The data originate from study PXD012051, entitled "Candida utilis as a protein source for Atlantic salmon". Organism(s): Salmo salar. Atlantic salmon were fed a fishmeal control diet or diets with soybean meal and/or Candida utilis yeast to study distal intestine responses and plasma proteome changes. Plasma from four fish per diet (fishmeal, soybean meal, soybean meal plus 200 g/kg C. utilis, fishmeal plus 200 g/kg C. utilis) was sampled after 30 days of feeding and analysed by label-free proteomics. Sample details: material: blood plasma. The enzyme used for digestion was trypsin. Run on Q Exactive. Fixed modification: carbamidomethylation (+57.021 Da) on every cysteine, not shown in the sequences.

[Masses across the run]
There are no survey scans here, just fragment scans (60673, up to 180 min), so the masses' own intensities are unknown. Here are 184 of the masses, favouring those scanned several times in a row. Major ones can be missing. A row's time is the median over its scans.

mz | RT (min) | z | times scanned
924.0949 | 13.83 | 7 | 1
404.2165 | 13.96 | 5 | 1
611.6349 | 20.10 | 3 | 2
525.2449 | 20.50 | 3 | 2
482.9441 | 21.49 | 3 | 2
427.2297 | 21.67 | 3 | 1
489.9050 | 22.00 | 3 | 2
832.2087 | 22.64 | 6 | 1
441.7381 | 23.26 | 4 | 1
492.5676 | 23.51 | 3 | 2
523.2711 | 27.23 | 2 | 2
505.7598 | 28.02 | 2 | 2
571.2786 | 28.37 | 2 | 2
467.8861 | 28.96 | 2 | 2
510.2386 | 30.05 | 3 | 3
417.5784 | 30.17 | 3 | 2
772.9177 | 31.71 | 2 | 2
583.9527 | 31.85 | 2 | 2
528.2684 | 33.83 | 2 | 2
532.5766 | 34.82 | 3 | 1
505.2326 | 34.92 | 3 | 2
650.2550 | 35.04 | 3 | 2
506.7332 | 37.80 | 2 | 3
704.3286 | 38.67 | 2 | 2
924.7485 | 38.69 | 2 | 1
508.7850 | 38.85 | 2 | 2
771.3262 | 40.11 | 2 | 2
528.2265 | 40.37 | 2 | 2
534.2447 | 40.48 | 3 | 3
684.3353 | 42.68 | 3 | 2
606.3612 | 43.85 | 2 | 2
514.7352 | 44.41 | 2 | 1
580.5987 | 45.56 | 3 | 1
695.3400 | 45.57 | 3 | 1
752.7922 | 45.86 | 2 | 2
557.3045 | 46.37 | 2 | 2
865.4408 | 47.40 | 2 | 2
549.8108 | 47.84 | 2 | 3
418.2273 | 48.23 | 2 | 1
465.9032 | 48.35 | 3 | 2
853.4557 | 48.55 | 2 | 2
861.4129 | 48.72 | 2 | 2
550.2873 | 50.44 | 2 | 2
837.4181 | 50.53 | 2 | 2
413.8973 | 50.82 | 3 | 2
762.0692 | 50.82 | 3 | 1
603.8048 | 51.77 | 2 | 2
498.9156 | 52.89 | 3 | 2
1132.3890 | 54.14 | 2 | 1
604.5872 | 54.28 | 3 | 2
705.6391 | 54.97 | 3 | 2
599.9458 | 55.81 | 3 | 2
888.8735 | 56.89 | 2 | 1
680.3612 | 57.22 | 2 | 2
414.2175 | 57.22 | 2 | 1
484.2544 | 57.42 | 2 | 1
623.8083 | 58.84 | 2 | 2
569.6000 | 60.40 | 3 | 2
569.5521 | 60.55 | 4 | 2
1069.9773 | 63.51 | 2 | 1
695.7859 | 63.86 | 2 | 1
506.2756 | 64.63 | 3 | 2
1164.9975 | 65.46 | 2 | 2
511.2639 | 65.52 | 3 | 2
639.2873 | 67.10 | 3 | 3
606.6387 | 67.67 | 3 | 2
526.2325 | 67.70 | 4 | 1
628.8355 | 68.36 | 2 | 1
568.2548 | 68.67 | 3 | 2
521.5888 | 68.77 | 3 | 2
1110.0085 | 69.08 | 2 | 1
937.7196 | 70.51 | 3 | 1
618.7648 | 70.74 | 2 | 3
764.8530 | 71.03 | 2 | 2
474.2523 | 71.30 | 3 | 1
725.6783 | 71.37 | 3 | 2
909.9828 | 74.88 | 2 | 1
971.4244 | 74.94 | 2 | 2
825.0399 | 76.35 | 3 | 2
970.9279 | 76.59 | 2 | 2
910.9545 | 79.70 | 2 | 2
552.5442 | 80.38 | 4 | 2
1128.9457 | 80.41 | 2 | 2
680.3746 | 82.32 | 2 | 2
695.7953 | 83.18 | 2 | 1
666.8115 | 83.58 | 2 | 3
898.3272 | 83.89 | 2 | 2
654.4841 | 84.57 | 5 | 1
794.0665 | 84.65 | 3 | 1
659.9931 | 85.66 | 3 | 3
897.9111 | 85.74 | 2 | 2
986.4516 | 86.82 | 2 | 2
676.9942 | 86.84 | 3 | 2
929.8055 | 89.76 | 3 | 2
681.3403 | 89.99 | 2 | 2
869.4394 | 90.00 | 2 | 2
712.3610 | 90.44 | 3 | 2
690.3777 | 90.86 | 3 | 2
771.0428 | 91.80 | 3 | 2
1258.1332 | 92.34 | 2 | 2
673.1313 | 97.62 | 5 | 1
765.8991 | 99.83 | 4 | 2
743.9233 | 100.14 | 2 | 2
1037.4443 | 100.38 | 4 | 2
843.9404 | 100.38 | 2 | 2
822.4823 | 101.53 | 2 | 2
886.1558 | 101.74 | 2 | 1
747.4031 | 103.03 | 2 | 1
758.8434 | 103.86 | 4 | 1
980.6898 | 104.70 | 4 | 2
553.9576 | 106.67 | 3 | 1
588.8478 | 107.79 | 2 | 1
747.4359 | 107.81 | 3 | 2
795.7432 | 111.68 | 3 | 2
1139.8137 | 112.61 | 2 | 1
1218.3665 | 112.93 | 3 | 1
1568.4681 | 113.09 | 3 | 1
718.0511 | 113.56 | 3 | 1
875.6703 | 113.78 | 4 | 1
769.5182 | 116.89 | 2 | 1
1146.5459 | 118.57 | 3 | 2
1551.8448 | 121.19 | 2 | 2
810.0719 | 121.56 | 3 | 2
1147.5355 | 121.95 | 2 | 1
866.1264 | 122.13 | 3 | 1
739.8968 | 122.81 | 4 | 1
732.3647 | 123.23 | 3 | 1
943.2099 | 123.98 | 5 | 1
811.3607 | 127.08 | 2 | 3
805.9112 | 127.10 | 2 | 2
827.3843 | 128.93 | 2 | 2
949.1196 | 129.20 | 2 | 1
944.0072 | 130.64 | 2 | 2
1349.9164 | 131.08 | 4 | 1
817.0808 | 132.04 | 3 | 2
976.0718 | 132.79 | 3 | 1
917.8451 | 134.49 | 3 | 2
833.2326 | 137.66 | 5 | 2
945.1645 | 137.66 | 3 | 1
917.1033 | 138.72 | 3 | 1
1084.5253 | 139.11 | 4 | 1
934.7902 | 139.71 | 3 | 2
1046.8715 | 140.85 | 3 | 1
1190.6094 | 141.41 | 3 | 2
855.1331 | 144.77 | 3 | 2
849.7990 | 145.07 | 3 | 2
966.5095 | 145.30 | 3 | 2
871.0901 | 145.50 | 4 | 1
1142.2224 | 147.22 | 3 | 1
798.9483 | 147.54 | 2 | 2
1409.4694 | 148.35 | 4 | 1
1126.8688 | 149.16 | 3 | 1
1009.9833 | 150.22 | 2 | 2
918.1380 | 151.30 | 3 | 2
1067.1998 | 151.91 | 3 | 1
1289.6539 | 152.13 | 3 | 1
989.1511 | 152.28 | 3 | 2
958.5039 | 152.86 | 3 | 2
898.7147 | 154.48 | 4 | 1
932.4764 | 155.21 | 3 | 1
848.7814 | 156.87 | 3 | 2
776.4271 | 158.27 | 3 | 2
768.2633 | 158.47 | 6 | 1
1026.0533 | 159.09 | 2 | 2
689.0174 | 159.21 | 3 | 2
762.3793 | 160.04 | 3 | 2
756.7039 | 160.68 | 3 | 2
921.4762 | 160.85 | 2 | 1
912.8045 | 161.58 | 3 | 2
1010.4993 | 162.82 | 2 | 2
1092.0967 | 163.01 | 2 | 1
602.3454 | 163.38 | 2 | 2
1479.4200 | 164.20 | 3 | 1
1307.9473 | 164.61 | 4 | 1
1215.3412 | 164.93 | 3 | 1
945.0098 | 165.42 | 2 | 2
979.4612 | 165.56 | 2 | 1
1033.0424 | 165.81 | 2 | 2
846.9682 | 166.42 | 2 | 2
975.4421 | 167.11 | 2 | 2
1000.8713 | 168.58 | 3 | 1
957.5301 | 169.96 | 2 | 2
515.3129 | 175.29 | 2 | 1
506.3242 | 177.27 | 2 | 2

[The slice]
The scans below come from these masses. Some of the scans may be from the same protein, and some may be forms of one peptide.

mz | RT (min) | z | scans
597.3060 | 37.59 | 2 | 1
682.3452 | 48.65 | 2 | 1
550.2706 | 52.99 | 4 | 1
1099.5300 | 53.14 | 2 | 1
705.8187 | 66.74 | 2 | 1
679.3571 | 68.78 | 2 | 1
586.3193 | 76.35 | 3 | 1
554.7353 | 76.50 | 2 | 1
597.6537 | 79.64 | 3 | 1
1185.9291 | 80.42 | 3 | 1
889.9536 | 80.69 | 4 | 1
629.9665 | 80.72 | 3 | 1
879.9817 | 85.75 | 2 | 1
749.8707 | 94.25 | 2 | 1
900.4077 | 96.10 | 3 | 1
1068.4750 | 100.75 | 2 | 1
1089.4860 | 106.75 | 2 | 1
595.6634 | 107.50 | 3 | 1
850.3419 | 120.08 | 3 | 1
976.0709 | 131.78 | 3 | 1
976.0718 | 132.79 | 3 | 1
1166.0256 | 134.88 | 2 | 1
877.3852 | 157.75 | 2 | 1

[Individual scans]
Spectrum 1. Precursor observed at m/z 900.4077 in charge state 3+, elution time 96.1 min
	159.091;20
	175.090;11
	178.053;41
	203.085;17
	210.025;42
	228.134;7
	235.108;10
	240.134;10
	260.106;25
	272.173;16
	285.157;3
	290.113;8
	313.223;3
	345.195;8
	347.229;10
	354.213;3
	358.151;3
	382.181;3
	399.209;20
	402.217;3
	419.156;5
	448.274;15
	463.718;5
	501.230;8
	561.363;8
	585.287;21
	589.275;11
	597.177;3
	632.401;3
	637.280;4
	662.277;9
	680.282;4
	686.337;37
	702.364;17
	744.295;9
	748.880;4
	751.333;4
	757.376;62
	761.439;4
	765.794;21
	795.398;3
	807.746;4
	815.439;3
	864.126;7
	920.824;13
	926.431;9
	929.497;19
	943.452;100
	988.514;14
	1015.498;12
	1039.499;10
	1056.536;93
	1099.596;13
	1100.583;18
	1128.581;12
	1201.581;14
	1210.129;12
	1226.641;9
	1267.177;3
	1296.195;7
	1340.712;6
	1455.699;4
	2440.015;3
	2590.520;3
Matched peaks: y(3) +HSR 399.21 | y(4) +W 585.29 | y(5) +T 686.34 | y(6) +A 757.38 | y(7) +W 943.45 | y(8) +I 1056.54 | y(10) +GI 1226.64 | y(11) +N 1340.71 | y(12) +D 1455.70 | b(5) 680.28 | b(6) +A 751.33 | b(14)++ 765.79 | y(3)-NH3 382.18 | y(7)-NH3 926.43 | y(7)-NH3++ 463.72 | y(8)-NH3 1039.50 | b(2)-H2O 290.11 | b(3)-H2O 419.16 | b(5)-H2O 662.28 | internal-NGI 285.16 | W immonium 159.09
Match: (carb)-YTEKDAGESGYDNGIIWATWHSR
ID confidence: 90%

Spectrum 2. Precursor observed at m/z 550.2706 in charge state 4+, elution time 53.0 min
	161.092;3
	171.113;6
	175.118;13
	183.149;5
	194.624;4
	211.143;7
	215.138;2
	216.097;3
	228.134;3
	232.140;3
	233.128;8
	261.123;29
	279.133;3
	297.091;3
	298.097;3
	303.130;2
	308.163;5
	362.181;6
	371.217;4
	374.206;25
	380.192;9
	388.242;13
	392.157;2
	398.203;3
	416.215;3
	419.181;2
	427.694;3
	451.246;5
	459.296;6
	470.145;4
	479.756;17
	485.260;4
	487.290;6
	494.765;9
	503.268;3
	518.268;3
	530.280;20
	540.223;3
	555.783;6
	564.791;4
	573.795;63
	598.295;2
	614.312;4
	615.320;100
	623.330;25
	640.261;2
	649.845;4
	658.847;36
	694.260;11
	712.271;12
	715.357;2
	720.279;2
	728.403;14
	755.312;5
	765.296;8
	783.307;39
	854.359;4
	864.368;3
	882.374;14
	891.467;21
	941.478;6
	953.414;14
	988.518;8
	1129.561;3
Matched peaks: y(1) +R 175.12 | y(3) +GR 388.24 | y(3)++ 194.62 | y(4) +D 503.27 | y(8)++ 451.25 | y(9)++ +G 479.76 | y(10)++ +T 530.28 | y(11)++ +S 573.80 | y(12)++ +V 623.33 | y(13)++ +A 658.85 | b(3) +ELH 380.19 | b(4) +C 540.22 | b(6) +GD 712.27 | b(7) +A 783.31 | b(7)++ 392.16 | b(8) +V 882.37 | b(9) +A 953.41 | y(3)-NH3 371.22 | y(4)-H2O 485.26 | y(9)-NH3 941.48 | y(11)-NH3 1129.56 | y(11)-H2O++ 564.79 | y(13)-H2O++ 649.85 | b(3)-H2O 362.18 | b(6)-H2O 694.26 | b(7)-H2O 765.30 | b(8)-H2O 864.37 | a(2) 215.14 | a(7) 755.31 | internal-AV 171.11 | internal-TGG 216.10 | internal-GGL 228.13 | internal-HC 298.10 | internal-STGG 303.13 | internal-HCGD 470.15
Match: ELHCGDAVAVSTGGLVEDGRR
ID confidence: 99%

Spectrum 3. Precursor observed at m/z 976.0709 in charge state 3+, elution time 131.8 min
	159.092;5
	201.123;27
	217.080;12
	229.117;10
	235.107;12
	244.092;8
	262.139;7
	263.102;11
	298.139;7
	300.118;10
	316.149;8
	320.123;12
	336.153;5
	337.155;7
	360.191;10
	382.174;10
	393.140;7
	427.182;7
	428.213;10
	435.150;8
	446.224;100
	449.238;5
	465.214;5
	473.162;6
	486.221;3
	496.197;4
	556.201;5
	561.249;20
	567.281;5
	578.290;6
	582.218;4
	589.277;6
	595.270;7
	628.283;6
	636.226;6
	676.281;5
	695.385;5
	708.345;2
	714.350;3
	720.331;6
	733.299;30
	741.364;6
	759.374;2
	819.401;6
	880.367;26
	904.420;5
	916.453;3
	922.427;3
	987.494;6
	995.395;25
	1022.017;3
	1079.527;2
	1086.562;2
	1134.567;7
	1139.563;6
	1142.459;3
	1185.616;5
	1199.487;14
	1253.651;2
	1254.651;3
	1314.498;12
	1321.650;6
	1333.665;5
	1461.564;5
Matched peaks: y(2) +DK 262.14 | y(4) +PS 446.22 | y(5) +D 561.25 | y(6) +D 676.28 | y(7) +G 733.30 | y(8) +F 880.37 | y(9) +D 995.40 | y(10) +F 1142.46 | y(11) +G 1199.49 | y(12) +D 1314.50 | y(13) +F 1461.56 | b(4) 449.24 | b(6) +FY 759.37 | b(7) +Y 922.43 | y(4)-H2O 428.21 | b(3)-H2O 360.19 | b(5)-H2O 578.29 | b(6)-H2O 741.36 | b(7)-H2O 904.42 | internal-YA 235.11 | internal-GDA 244.09 | internal-FD 263.10 | internal-DPS 300.12 | internal-FDG 320.12 | internal-TYA 336.15 | internal-YAF 382.17 | internal-YGGD 393.14 | internal-DGFD 435.15
Match: LTYAFYYGGDAGDAFDGFDFGDDPSDK
ID confidence: 99%

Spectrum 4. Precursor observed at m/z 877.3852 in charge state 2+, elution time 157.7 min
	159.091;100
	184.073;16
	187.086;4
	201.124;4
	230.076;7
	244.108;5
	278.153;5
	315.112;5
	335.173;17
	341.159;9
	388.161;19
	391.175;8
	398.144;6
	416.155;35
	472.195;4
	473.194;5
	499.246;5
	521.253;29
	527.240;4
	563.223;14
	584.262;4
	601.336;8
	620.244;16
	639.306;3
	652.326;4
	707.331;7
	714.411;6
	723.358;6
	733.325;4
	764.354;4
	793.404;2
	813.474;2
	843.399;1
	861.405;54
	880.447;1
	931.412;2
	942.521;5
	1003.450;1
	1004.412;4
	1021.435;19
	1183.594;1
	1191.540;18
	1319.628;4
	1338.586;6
Matched peaks: y(2) +MK 278.15 | y(3) +G 335.17 | y(4) +W 521.25 | y(5) +W 707.33 | y(6) +G 764.35 | y(7) +P 861.41 | y(8) +C 1021.44 | y(10) +GL 1191.54 | b(2) +(carb)-GE 230.08 | b(3) +W 416.16 | b(4) +F 563.22 | b(5) +G 620.24 | b(6) +L 733.33 | y(8)-NH3 1004.41 | b(3)-H2O 398.14 | a(3) 388.16 | internal-GW 244.11 | internal-CPG 315.11 | internal-PGW 341.16 | internal-WFG 391.18 | internal-PGWW 527.24 | internal-PGWWG 584.26 | W immonium 159.09
Match: (carb)-GEWFGLCPGWWGMK
ID confidence: 90%

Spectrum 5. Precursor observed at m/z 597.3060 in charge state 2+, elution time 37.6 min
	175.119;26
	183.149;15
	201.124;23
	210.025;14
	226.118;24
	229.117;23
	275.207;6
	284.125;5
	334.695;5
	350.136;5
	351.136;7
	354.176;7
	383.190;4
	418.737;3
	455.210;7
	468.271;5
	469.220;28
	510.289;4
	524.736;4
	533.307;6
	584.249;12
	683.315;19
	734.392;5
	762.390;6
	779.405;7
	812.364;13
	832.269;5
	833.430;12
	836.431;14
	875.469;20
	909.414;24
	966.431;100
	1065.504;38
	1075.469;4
Matched peaks: y(1) +R 175.12 | y(3) +MY 469.22 | y(4) +D 584.25 | y(5) +V 683.32 | y(6) +E 812.36 | y(7) +P 909.41 | y(7)++ 455.21 | y(8) +G 966.43 | y(9) +V 1065.50 | y(9)-NH3++ 524.74 | internal-EV-CO 201.12 | internal-EV 229.12 | internal-GPE 284.13 | internal-VGPE 383.19
Match: KVGPEVDMYR
ID confidence: 99%

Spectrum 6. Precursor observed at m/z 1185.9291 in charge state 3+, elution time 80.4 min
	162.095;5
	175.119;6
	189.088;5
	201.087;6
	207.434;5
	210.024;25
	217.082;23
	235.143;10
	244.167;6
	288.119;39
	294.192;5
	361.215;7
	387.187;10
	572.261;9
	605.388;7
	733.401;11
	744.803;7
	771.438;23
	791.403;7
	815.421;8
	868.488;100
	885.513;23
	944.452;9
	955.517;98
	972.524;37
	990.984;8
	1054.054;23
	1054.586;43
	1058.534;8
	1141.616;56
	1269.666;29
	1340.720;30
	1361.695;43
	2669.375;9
Matched peaks: y(1) +R 175.12 | y(3) +SV 361.22 | y(7) 771.44 | y(8) +P 868.49 | y(9) +S 955.52 | y(10) +V 1054.59 | y(11) +S 1141.62 | y(12) +Q 1269.67 | y(13) +A 1340.72 | b(2) +SE 217.08 | b(3) +A 288.12 | b(4) +V 387.19 | b(9) 944.45 | a(2) 189.09 | internal-EA 201.09
Match: SEAVTQSQLEEVKTQNSDLQAQSVSPPAELSVR
ID confidence: 90%

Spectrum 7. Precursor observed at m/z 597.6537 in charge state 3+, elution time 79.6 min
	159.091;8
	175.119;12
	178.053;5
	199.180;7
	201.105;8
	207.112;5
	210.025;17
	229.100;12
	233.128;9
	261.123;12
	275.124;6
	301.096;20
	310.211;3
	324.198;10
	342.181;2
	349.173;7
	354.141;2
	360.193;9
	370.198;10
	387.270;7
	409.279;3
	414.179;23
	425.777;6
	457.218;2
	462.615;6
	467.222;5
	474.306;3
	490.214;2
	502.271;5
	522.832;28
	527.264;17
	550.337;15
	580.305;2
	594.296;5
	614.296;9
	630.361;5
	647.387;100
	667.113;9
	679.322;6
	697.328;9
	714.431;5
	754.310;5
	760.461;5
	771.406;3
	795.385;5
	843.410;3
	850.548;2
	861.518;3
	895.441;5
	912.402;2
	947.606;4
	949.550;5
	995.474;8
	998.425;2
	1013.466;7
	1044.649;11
Matched peaks: y(1) +R 175.12 | y(3) +VL 387.27 | y(4) +Y 550.34 | y(5) +P 647.39 | y(5)++ 324.20 | y(7) +TI 861.52 | b(2) +M(diox)H 301.10 | b(3) +L 414.18 | b(4) +L 527.26 | b(5) +S 614.30 | b(7) +TQ 843.41 | y(5)-NH3 630.36 | b(6)-H2O 697.33 | b(6)-H2O++ 349.17 | b(9)-H2O 1013.47 | internal-PY-CO 233.13 | internal-PY 261.12 | internal-PYV 360.19
Match: M(diox)HLLSTQSTIPYVLR
ID confidence: 85%

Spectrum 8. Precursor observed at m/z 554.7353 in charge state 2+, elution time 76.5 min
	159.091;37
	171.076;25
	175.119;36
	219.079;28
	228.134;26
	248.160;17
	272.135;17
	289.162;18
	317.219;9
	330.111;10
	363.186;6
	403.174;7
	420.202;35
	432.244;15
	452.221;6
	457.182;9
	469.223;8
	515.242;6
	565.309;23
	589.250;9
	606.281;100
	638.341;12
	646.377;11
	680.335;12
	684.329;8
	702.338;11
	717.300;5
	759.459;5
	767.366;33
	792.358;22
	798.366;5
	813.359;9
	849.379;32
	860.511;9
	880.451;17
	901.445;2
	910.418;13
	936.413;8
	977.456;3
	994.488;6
Matched peaks: y(1) +R 175.12 | y(2) +N 289.16 | y(3) +M 420.20 | y(4) +W 606.28 | y(5) +W 792.36 | y(6) +G 849.38 | y(7) +S 936.41 | y(2)-NH3 272.14 | y(3)-NH3 403.17 | y(4)-NH3 589.25 | W immonium 159.09
Match: DGSGWWMNR
ID confidence: 99%

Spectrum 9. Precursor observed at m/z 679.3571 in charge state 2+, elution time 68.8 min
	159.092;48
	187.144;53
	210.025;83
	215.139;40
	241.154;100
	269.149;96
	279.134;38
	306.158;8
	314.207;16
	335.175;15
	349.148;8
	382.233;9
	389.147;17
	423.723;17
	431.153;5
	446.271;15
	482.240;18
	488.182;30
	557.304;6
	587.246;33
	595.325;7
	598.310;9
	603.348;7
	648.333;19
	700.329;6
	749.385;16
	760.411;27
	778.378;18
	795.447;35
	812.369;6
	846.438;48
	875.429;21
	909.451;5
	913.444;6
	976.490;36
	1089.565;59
Matched peaks: y(4) 446.27 | y(6) +WQ 760.41 | y(7) +D 875.43 | y(8) +T 976.49 | y(9) +L 1089.57 | b(2) +(+26)-IE 269.15 | b(3) +L 382.23 | b(5) +TD 598.31 | y(5)-NH3 557.30 | a(2) 241.15 | internal-LT-CO 187.14 | internal-LT 215.14 | W immonium 159.09
Match: (+26)-IELTDWQGNKK
ID confidence: 85%

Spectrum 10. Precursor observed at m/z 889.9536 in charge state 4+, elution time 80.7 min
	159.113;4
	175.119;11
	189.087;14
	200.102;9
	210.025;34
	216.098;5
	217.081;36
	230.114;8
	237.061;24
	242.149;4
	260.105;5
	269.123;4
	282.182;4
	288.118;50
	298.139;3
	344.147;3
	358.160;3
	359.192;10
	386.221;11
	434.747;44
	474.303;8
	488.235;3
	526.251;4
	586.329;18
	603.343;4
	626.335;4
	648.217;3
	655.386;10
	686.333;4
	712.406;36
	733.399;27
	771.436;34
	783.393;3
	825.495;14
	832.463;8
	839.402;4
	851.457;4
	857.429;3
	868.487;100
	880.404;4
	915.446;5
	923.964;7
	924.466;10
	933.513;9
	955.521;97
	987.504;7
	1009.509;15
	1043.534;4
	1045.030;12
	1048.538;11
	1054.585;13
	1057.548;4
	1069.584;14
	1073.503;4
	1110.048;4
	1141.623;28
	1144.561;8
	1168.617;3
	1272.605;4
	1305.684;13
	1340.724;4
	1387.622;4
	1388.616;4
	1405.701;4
Matched peaks: y(1) +R 175.12 | y(4) +LSV 474.30 | y(5) +E 603.34 | y(7) +PA 771.44 | y(7)++ 386.22 | y(8) +P 868.49 | y(8)++ 434.75 | y(9) +S 955.52 | y(10) +V 1054.59 | y(11) +S 1141.62 | y(13) +AQ 1340.72 | b(2) +SE 217.08 | b(3) +A 288.12 | b(5) +VT 488.24 | b(10) 1073.50 | y(8)-NH3 851.46 | y(12)-H2O++ 626.34 | y(22)-H2O++ 1168.62 | a(2) 189.09 | internal-QA 200.10 | internal-QS 216.10 | internal-TQ 230.11 | internal-QL 242.15 | internal-PAE 298.14 | internal-EEV 358.16
Match: SEAVTQSQLEEVKTQNSDLQAQSVSPPAELSVR with an M+1 precursor
ID confidence: 80%
Also possible: SEAVTQSQLEEVKTQN(deam)SDLQAQSVSPPAELSVR (prob. 5%)
A deamidated peptide is hard to tell from a heavier isotope of the unmodified one.

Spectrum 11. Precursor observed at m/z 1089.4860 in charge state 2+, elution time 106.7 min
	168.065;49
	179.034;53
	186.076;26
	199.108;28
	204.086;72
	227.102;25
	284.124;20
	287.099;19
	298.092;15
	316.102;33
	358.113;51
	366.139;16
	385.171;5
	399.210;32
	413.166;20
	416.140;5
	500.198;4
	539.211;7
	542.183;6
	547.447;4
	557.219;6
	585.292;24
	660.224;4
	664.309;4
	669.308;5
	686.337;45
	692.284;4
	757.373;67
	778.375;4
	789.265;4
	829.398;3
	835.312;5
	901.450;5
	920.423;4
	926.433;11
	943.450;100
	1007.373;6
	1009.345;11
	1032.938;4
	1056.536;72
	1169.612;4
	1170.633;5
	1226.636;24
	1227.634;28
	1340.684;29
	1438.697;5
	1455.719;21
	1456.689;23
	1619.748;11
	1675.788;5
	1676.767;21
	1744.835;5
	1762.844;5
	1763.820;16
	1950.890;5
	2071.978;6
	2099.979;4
Compared with scan 1, this peptide measures about 521.24 Da lighter. Shared peaks include scan 1's y(4), y(5), y(6), y(7), y(8), y(10), y(11) and y(12).
Matched peaks: y(3) +HSR 399.21 | y(4) +W 585.29 | y(5) +T 686.34 | y(6) +A 757.37 | y(7) +W 943.45 | y(8) +I 1056.54 | y(9) +I 1169.61 | y(10) +G 1226.64 | y(11) +N 1340.68 | y(12) +D 1455.72 | y(14) +GY 1675.79 | y(15) +S 1762.84 | b(3) +(carb)-DAG 287.10 | b(4) +E 416.14 | b(10) 1009.35 | y(5)-NH3 669.31 | y(7)-NH3 926.43 | y(12)-NH3 1438.70 | y(14)-H2O++ 829.40 | y(15)-H2O 1744.84 | b(6)-H2O 542.18 | y(10) 13C 1227.63
Match: (carb)-DAGESGYDNGIIWATWHSR
ID confidence: 80%

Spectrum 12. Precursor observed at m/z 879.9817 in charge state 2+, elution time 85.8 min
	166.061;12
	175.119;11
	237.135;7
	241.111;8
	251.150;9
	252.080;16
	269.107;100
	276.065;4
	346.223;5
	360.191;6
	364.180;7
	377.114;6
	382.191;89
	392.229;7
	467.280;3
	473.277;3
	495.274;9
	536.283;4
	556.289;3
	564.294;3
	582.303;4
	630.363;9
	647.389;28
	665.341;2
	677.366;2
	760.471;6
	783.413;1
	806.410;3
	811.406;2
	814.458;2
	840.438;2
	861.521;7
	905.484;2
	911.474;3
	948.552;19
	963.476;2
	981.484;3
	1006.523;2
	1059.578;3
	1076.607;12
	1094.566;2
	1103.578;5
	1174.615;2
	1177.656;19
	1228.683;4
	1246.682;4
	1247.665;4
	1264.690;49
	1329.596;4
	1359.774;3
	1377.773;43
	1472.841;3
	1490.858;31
Relative to scan 7, this peptide measures about 31.99 Da lighter. Shared peaks include scan 7's y(1), y(5) and y(7). Shifted by that mass: that scan's b(2) to 269.11, b(3) to 382.19, b(4) to 495.27, b(5) to 582.30, b(7) to 811.41.
Matched peaks: y(1) +R 175.12 | y(5) 647.39 | y(6) +I 760.47 | y(7) +T 861.52 | y(8) +S 948.55 | y(9) +Q 1076.61 | y(10) +T 1177.66 | y(11) +S 1264.69 | y(12) +L 1377.77 | y(13) +L 1490.86 | y(14)++ +H 814.46 | b(2) +MH 269.11 | b(3) +L 382.19 | b(4) +L 495.27 | b(5) +S 582.30 | b(7) +TQ 811.41 | y(5)-NH3 630.36 | y(9)-NH3 1059.58 | y(11)-H2O 1246.68 | y(11)-NH3 1247.67 | y(12)-H2O 1359.77 | y(13)-H2O 1472.84 | b(3)-H2O 364.18 | b(5)-H2O 564.29 | b(6)-H2O 665.34 | b(9)-H2O 981.48 | b(10)-H2O 1094.57 | a(2) 241.11 | a(4) 467.28 | a(7) 783.41 | internal-HL 251.15 | internal-PYV 360.19 | internal-IPYV 473.28
Match: MHLLSTQSTIPYVLR
ID confidence: 99%

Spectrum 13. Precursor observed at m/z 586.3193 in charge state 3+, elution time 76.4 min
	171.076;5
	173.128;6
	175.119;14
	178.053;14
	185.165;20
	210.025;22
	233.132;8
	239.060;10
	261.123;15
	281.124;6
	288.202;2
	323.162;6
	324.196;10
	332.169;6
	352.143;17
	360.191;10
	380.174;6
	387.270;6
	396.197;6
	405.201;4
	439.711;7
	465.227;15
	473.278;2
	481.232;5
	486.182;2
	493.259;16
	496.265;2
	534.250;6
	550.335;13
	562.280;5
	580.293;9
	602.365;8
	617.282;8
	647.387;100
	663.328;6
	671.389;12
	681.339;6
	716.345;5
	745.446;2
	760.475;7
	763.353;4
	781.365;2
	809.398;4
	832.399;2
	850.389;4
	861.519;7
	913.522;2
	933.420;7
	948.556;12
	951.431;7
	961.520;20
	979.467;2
Matched peaks: y(1) +R 175.12 | y(2) +L 288.20 | y(3) +V 387.27 | y(4) +Y 550.34 | y(5) +P 647.39 | y(5)++ 324.20 | y(6) +I 760.48 | y(7) +T 861.52 | y(8) +S 948.56 | b(5) 580.29 | b(6) +T 681.34 | b(7) +Q 809.40 | b(7)++ 405.20 | y(12)-H2O++ 671.39 | b(3)-H2O 380.17 | b(4)-H2O 493.26 | b(5)-H2O 562.28 | b(6)-H2O 663.33 | b(6)-H2O++ 332.17 | b(7)-H2O++ 396.20 | b(8)-H2O++ 439.71 | b(9)-H2O 979.47 | internal-S(-h2o)T 171.08 | internal-PY 261.12 | internal-PYV 360.19 | internal-IPYV 473.28
Match: M(ox)HLLS(-h2o)TQSTIPYVLR
ID confidence: 35%

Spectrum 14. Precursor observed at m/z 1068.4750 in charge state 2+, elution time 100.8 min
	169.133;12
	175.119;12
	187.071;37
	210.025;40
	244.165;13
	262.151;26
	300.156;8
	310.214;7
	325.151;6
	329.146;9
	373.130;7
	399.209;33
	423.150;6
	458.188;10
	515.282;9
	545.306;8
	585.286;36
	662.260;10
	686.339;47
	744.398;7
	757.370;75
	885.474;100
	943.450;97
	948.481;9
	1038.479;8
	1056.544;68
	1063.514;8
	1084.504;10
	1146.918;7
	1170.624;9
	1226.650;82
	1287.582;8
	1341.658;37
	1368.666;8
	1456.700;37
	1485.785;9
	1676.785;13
Relative to scan 1, this peptide measures about 563.27 Da lighter. Shared peaks include scan 1's y(3), y(4), y(5), y(6), y(7), y(8) and y(10).
Matched peaks: y(1) +R 175.12 | y(2) +S 262.15 | y(3) +H 399.21 | y(4) +W 585.29 | y(5) +T 686.34 | y(6) +A 757.37 | y(7) +W 943.45 | y(8) +I 1056.54 | y(10) +GI 1226.65 | y(11) +N(deam) 1341.66 | y(12) +D 1456.70 | y(14) +GY 1676.79 | b(2) +DA 187.07 | b(4) +GE 373.13 | internal-SGYD 423.15
Match: DAGESGYDN(deam)GIIWATWHSR
ID confidence: 99%

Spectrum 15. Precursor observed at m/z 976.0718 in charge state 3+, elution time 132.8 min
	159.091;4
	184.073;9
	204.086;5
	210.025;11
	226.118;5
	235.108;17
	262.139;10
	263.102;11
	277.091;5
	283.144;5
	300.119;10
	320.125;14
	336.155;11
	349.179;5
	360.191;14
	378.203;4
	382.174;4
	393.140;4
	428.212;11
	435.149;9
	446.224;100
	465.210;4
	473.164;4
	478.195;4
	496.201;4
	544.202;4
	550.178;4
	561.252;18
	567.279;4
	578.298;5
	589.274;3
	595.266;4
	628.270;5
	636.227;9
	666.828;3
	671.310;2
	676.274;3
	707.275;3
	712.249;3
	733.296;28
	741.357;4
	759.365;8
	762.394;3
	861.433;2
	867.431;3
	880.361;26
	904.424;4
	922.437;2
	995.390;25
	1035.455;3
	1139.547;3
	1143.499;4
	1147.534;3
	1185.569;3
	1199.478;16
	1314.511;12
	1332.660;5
The same precursor as scan 3. Shared peaks include scan 3's y(4), y(5), y(6), y(7), y(8), y(9), y(11) and y(12).
Matched peaks: y(2) +DK 262.14 | y(3) +S 349.18 | y(4) +P 446.22 | y(5) +D 561.25 | y(6) +D 676.27 | y(7) +G 733.30 | y(8) +F 880.36 | y(9) +D 995.39 | y(11) +GF 1199.48 | y(12) +D 1314.51 | b(3) +LTY 378.20 | b(6) +AFY 759.37 | b(7) +Y 922.44 | y(4)-H2O 428.21 | b(3)-H2O 360.19 | b(5)-H2O 578.30 | b(6)-H2O 741.36 | b(7)-H2O 904.42 | internal-YA 235.11 | internal-FD 263.10 | internal-DPS 300.12 | internal-FDG 320.13 | internal-TYA 336.16 | internal-YAF 382.17 | internal-YGGD 393.14 | internal-DGFD 435.15
Match: LTYAFYYGGDAGDAFDGFDFGDDPSDK
ID confidence: 99%

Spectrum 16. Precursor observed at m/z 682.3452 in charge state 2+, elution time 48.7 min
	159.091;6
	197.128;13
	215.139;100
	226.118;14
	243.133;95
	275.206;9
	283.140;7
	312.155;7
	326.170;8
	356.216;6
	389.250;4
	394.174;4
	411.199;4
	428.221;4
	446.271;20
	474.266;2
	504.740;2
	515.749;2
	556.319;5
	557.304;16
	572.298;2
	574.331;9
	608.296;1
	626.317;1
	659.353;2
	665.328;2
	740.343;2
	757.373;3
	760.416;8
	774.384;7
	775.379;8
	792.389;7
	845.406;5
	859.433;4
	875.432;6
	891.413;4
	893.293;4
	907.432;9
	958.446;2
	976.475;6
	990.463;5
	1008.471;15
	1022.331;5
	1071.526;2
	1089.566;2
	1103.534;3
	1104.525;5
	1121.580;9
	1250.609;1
Matched peaks: y(2) +KK 275.21 | y(3) +N 389.25 | y(4) +G 446.27 | y(5) +Q 574.33 | y(6) +W(diox) 792.39 | y(7) +D 907.43 | y(8) +T 1008.47 | y(8)++ 504.74 | y(10) +EL 1250.61 | b(2) +IE 243.13 | b(3) +L 356.22 | b(5) +TD 572.30 | y(5)-NH3 557.30 | y(6)-NH3 775.38 | y(8)-H2O 990.46 | y(9)-H2O 1103.53 | y(9)-NH3 1104.53 | a(2) 215.14 | W immonium 159.09
Match: IELTDW(diox)QGNKK
ID confidence: 90%

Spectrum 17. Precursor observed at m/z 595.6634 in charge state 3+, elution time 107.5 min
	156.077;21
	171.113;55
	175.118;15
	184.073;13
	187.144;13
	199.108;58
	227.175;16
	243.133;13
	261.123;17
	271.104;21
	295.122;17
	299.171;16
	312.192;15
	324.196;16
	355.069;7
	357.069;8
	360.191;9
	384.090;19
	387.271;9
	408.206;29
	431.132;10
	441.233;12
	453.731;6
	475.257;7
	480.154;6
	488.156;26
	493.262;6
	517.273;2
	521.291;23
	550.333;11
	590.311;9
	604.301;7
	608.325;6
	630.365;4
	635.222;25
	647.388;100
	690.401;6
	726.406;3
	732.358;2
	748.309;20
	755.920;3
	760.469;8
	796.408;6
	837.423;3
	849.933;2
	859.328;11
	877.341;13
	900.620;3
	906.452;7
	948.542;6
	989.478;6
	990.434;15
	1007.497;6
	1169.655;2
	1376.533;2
Relative to scan 12, the neutral mass is about 26.02 Da heavier. Shared peaks include scan 12's y(1), y(5), y(6) and y(8). Shifted by that mass: scan 12's b(2) to 295.12, b(3) to 408.21, b(4) to 521.29, b(5) to 608.33, b(7) to 837.42.
Matched peaks: y(1) +R 175.12 | y(3) +VL 387.27 | y(4) +Y 550.33 | y(5) +P 647.39 | y(5)++ 324.20 | y(6) +I 760.47 | y(8) +ST 948.54 | b(2) +(+26)-MH 295.12 | b(3) +L 408.21 | b(4) +L 521.29 | b(5) +S 608.33 | b(7) +TQ 837.42 | y(5)-NH3 630.37 | b(5)-H2O 590.31 | b(8)-H2O 906.45 | b(8)-H2O++ 453.73 | b(9)-H2O 1007.50 | internal-TIP 312.19 | internal-PYV 360.19 | internal-TIPY 475.26
Match: (+26)-MHLLSTQSTIPYVLR
ID confidence: 85%

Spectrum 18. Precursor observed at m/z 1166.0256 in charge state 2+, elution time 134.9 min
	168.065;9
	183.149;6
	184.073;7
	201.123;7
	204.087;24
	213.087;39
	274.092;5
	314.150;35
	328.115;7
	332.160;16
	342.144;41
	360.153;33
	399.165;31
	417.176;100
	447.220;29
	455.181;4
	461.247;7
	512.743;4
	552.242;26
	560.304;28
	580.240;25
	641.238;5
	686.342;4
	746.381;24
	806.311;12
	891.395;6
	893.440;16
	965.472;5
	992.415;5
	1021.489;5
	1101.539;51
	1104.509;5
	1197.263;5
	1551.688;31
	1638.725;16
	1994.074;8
Matched peaks: y(4) 447.22 | y(5) +L 560.30 | y(6) +W 746.38 | y(7) +F 893.44 | y(13) 1551.69 | y(14) +S 1638.73 | b(2) +(+26)-EG 213.09 | b(3) +F 360.15 | b(4) +G 417.18 | b(5) +Y 580.24 | b(3)-H2O 342.14 | b(4)-H2O 399.17 | a(3) 332.16 | a(5) 552.24 | internal-LS 201.12 | internal-PDD 328.12
Match: (+26)-EGFGYLSPDDTTEFWLGNEK
ID confidence: 90%

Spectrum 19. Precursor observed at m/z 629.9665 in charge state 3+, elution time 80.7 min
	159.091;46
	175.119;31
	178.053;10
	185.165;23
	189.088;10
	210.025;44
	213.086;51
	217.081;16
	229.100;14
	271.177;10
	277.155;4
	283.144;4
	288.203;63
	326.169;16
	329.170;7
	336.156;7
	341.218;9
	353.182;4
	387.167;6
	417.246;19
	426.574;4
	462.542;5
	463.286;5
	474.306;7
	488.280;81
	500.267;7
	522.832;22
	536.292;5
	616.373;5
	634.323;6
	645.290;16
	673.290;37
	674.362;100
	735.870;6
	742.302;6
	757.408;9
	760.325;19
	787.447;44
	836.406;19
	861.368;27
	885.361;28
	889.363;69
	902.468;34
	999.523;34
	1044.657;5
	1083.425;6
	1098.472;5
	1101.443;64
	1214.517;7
Matched peaks: y(1) +R 175.12 | y(2) +L 288.20 | y(3) +E 417.25 | y(4) +A 488.28 | y(5) +W 674.36 | y(6) +L 787.45 | y(7) +D 902.47 | y(8) +P 999.52 | y(8)++ 500.27 | y(14)++ 836.41 | b(2) +TD 217.08 | b(6) 673.29 | b(7) +S 760.33 | b(8) +E 889.36 | b(10) +PD 1101.44 | b(11) +L 1214.52 | y(2)-NH3 271.18 | y(5)-NH3++ 329.17 | b(10)-H2O 1083.43 | a(2) 189.09 | a(6) 645.29 | a(8) 861.37 | internal-PD 213.09 | internal-PDL 326.17 | internal-WAE 387.17 | W immonium 159.09
Match: TDGQRDSEPDLWAELR
ID confidence: 99%

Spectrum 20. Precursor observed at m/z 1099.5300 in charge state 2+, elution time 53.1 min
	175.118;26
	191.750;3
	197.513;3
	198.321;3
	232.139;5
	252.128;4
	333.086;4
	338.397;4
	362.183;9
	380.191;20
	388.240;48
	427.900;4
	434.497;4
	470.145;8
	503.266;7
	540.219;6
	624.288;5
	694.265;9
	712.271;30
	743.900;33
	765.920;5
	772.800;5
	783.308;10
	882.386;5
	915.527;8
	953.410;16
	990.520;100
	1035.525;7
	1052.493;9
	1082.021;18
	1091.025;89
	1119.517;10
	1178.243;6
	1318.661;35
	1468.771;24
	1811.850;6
Same neutral mass as scan 2, in a different charge state and at about the same time. Shared peaks include scan 2's b(3), b(4), b(6), b(7), b(9), y(1), y(3) and y(4).
Matched peaks: y(1) +R 175.12 | y(3) +GR 388.24 | y(4) +D 503.27 | y(15)++ 743.90 | b(3) +ELH 380.19 | b(4) +C 540.22 | b(6) +GD 712.27 | b(7) +A 783.31 | b(9) +VA 953.41 | y(15)-H2O 1468.77 | b(3)-H2O 362.18 | b(6)-H2O 694.27 | p-NH3++ 1091.03 | internal-CGD 333.09 | internal-HCGD 470.15
Match: ELHCGDAVAVSTGGLVEDGRR
ID confidence: 99%

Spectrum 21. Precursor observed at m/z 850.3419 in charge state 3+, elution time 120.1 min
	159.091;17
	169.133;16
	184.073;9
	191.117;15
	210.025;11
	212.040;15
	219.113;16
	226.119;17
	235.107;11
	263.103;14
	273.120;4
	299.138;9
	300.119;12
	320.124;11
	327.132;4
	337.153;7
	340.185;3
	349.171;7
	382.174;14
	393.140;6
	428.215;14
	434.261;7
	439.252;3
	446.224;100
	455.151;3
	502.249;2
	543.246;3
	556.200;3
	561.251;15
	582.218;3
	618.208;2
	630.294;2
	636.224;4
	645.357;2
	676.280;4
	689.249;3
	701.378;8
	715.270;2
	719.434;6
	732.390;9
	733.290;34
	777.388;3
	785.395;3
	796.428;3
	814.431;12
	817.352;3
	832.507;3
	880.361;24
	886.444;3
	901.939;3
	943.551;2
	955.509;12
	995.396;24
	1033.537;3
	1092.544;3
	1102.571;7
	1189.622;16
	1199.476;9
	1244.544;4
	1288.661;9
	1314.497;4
Against scan 3, the neutral mass is about 377.19 Da lighter. The peaks in common include that scan's y(4), y(5), y(6), y(7), y(8), y(9), y(11) and y(12).
Matched peaks: y(3) +SDK 349.17 | y(4) +P 446.22 | y(5) +D 561.25 | y(6) +D 676.28 | y(7) +G 733.29 | y(8) +F 880.36 | y(9) +D 995.40 | y(11) +GF 1199.48 | y(12) +D 1314.50 | b(2) +AF 219.11 | b(3) +Y 382.17 | y(4)-H2O 428.22 | y(5)-H2O 543.25 | a(2) 191.12 | internal-FD-CO 235.11 | internal-FD 263.10 | internal-YY-CO 299.14 | internal-DPS 300.12 | internal-FDG 320.12 | internal-YY 327.13 | internal-YGGD 393.14
Match: AFYYGGDAGDAFDGFDFGDDPSDK
ID confidence: 90%

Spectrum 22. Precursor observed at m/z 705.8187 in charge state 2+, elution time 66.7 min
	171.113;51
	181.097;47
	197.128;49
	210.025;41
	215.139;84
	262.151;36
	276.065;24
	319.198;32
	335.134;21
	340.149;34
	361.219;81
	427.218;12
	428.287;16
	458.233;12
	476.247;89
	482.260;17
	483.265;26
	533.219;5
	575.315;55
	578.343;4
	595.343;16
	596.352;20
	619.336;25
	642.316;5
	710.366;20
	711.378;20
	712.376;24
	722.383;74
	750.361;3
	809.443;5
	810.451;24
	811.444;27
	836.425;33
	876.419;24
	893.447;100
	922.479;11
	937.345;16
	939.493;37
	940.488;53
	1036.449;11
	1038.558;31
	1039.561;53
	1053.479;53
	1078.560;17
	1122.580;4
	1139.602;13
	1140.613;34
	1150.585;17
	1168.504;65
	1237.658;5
Matched peaks: y(2) +SR 262.15 | y(3) +V 361.22 | y(4) +D 476.25 | y(5) +V 575.32 | y(6) +F 722.38 | y(7) +N 836.43 | y(8) +G 893.45 | y(9) +C 1053.48 | y(10) +D 1168.50 | y(4)-H2O 458.23 | y(8)-NH3 876.42 | y(9)-NH3 1036.45 | b(3)-H2O 340.15 | a(2) 215.14 | internal-DC 276.07
Match: ELDCGNFVDVSR
ID confidence: 99%

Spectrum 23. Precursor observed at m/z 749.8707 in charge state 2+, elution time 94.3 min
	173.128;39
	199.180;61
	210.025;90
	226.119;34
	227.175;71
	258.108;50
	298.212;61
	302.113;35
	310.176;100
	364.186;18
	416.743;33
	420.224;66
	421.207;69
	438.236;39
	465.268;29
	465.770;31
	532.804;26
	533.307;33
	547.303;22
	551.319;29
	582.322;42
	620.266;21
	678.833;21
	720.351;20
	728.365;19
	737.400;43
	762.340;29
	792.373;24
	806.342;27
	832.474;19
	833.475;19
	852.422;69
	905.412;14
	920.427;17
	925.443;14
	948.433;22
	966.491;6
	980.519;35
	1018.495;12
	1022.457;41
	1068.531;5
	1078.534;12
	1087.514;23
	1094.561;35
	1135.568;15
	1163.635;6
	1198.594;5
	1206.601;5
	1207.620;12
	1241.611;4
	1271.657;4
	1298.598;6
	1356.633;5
Matched peaks: y(2) +YK 310.18 | y(3) +Q 438.24 | y(4) +I 551.32 | y(5) +W 737.40 | y(6) +D 852.42 | y(7) +K 980.52 | y(8) +N 1094.56 | y(10)++ +DF 678.83 | b(2) +(carb)-VD 258.11 | b(6) 762.34 | y(3)-H2O 420.22 | y(3)-NH3 421.21 | y(4)-H2O 533.31
Match: (carb)-VDFNKDWIQYK
ID confidence: 90%

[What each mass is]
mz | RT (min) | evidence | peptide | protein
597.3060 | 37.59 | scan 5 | KVGPEVDMYR | fgg
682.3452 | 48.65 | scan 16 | IELTDW(diox)QGNKK | fgg
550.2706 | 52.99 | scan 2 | ELHCGDAVAVSTGGLVEDGRR | Scavenger receptor cysteine-rich type 1 protein M130 isoform X1 (A0A1S3M5V7)
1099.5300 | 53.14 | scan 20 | ELHCGDAVAVSTGGLVEDGRR | Scavenger receptor cysteine-rich type 1 protein M130 isoform X1 (A0A1S3M5V7)
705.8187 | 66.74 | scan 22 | ELDCGNFVDVSR | Scavenger receptor cysteine-rich type 1 protein M130 isoform X1 (A0A1S3M5V7)
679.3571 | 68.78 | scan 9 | (+26)-IELTDWQGNKK | fgg
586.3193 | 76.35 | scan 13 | M(ox)HLLS(-h2o)TQSTIPYVLR (only a guess) | fgg, if the peptide is right
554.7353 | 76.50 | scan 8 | DGSGWWMNR | fgg
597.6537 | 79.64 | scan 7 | M(diox)HLLSTQSTIPYVLR | fgg
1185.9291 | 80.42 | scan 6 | SEAVTQSQLEEVKTQNSDLQAQSVSPPAELSVR | Scavenger receptor cysteine-rich type 1 protein M130 isoform X1 (A0A1S3M5V7)
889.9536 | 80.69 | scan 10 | SEAVTQSQLEEVKTQNSDLQAQSVSPPAELSVR with an M+1 precursor (uncertain) | Scavenger receptor cysteine-rich type 1 protein M130 isoform X1 (A0A1S3M5V7)
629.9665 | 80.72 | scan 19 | TDGQRDSEPDLWAELR | Scavenger receptor cysteine-rich type 1 protein M130 isoform X1 (A0A1S3M5V7)
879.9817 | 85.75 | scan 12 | MHLLSTQSTIPYVLR | fgg
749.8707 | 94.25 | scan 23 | (carb)-VDFNKDWIQYK | fgg
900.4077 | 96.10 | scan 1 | (carb)-YTEKDAGESGYDNGIIWATWHSR | fgg
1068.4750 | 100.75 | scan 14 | DAGESGYDN(deam)GIIWATWHSR | fgg
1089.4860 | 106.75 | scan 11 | (carb)-DAGESGYDNGIIWATWHSR (uncertain) | fgg, if the peptide is right
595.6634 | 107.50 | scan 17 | (+26)-MHLLSTQSTIPYVLR | fgg
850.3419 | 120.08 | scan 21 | AFYYGGDAGDAFDGFDFGDDPSDK | fgg
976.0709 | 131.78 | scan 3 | LTYAFYYGGDAGDAFDGFDFGDDPSDK | fgg
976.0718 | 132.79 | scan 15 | LTYAFYYGGDAGDAFDGFDFGDDPSDK | fgg
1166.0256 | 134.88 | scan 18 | (+26)-EGFGYLSPDDTTEFWLGNEK | fgg
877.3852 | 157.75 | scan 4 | (carb)-GEWFGLCPGWWGMK | Scavenger receptor cysteine-rich type 1 protein M130 isoform X1 (A0A1S3M5V7)

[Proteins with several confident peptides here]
- Scans 1, 3, 5, 7, 8, 9, 12, 14, 15, 16, 17, 18, 21 and 23: 10 peptides of Fibrinogen gamma chain (fgg, A0A1S3RF10). These scans cover residues 221-277, 285-321, 349-357 and 373-395 of its 429 residues. Scans 11 and 13 may belong here too.
- Scans 2, 4, 6, 10, 19, 20 and 22: 5 peptides of Scavenger receptor cysteine-rich type 1 protein M130 isoform X1 (LOC106570622, A0A1S3M5V7). These scans cover residues 53-68, 86-118, 157-177, 249-262 and 270-281 of its 527 residues.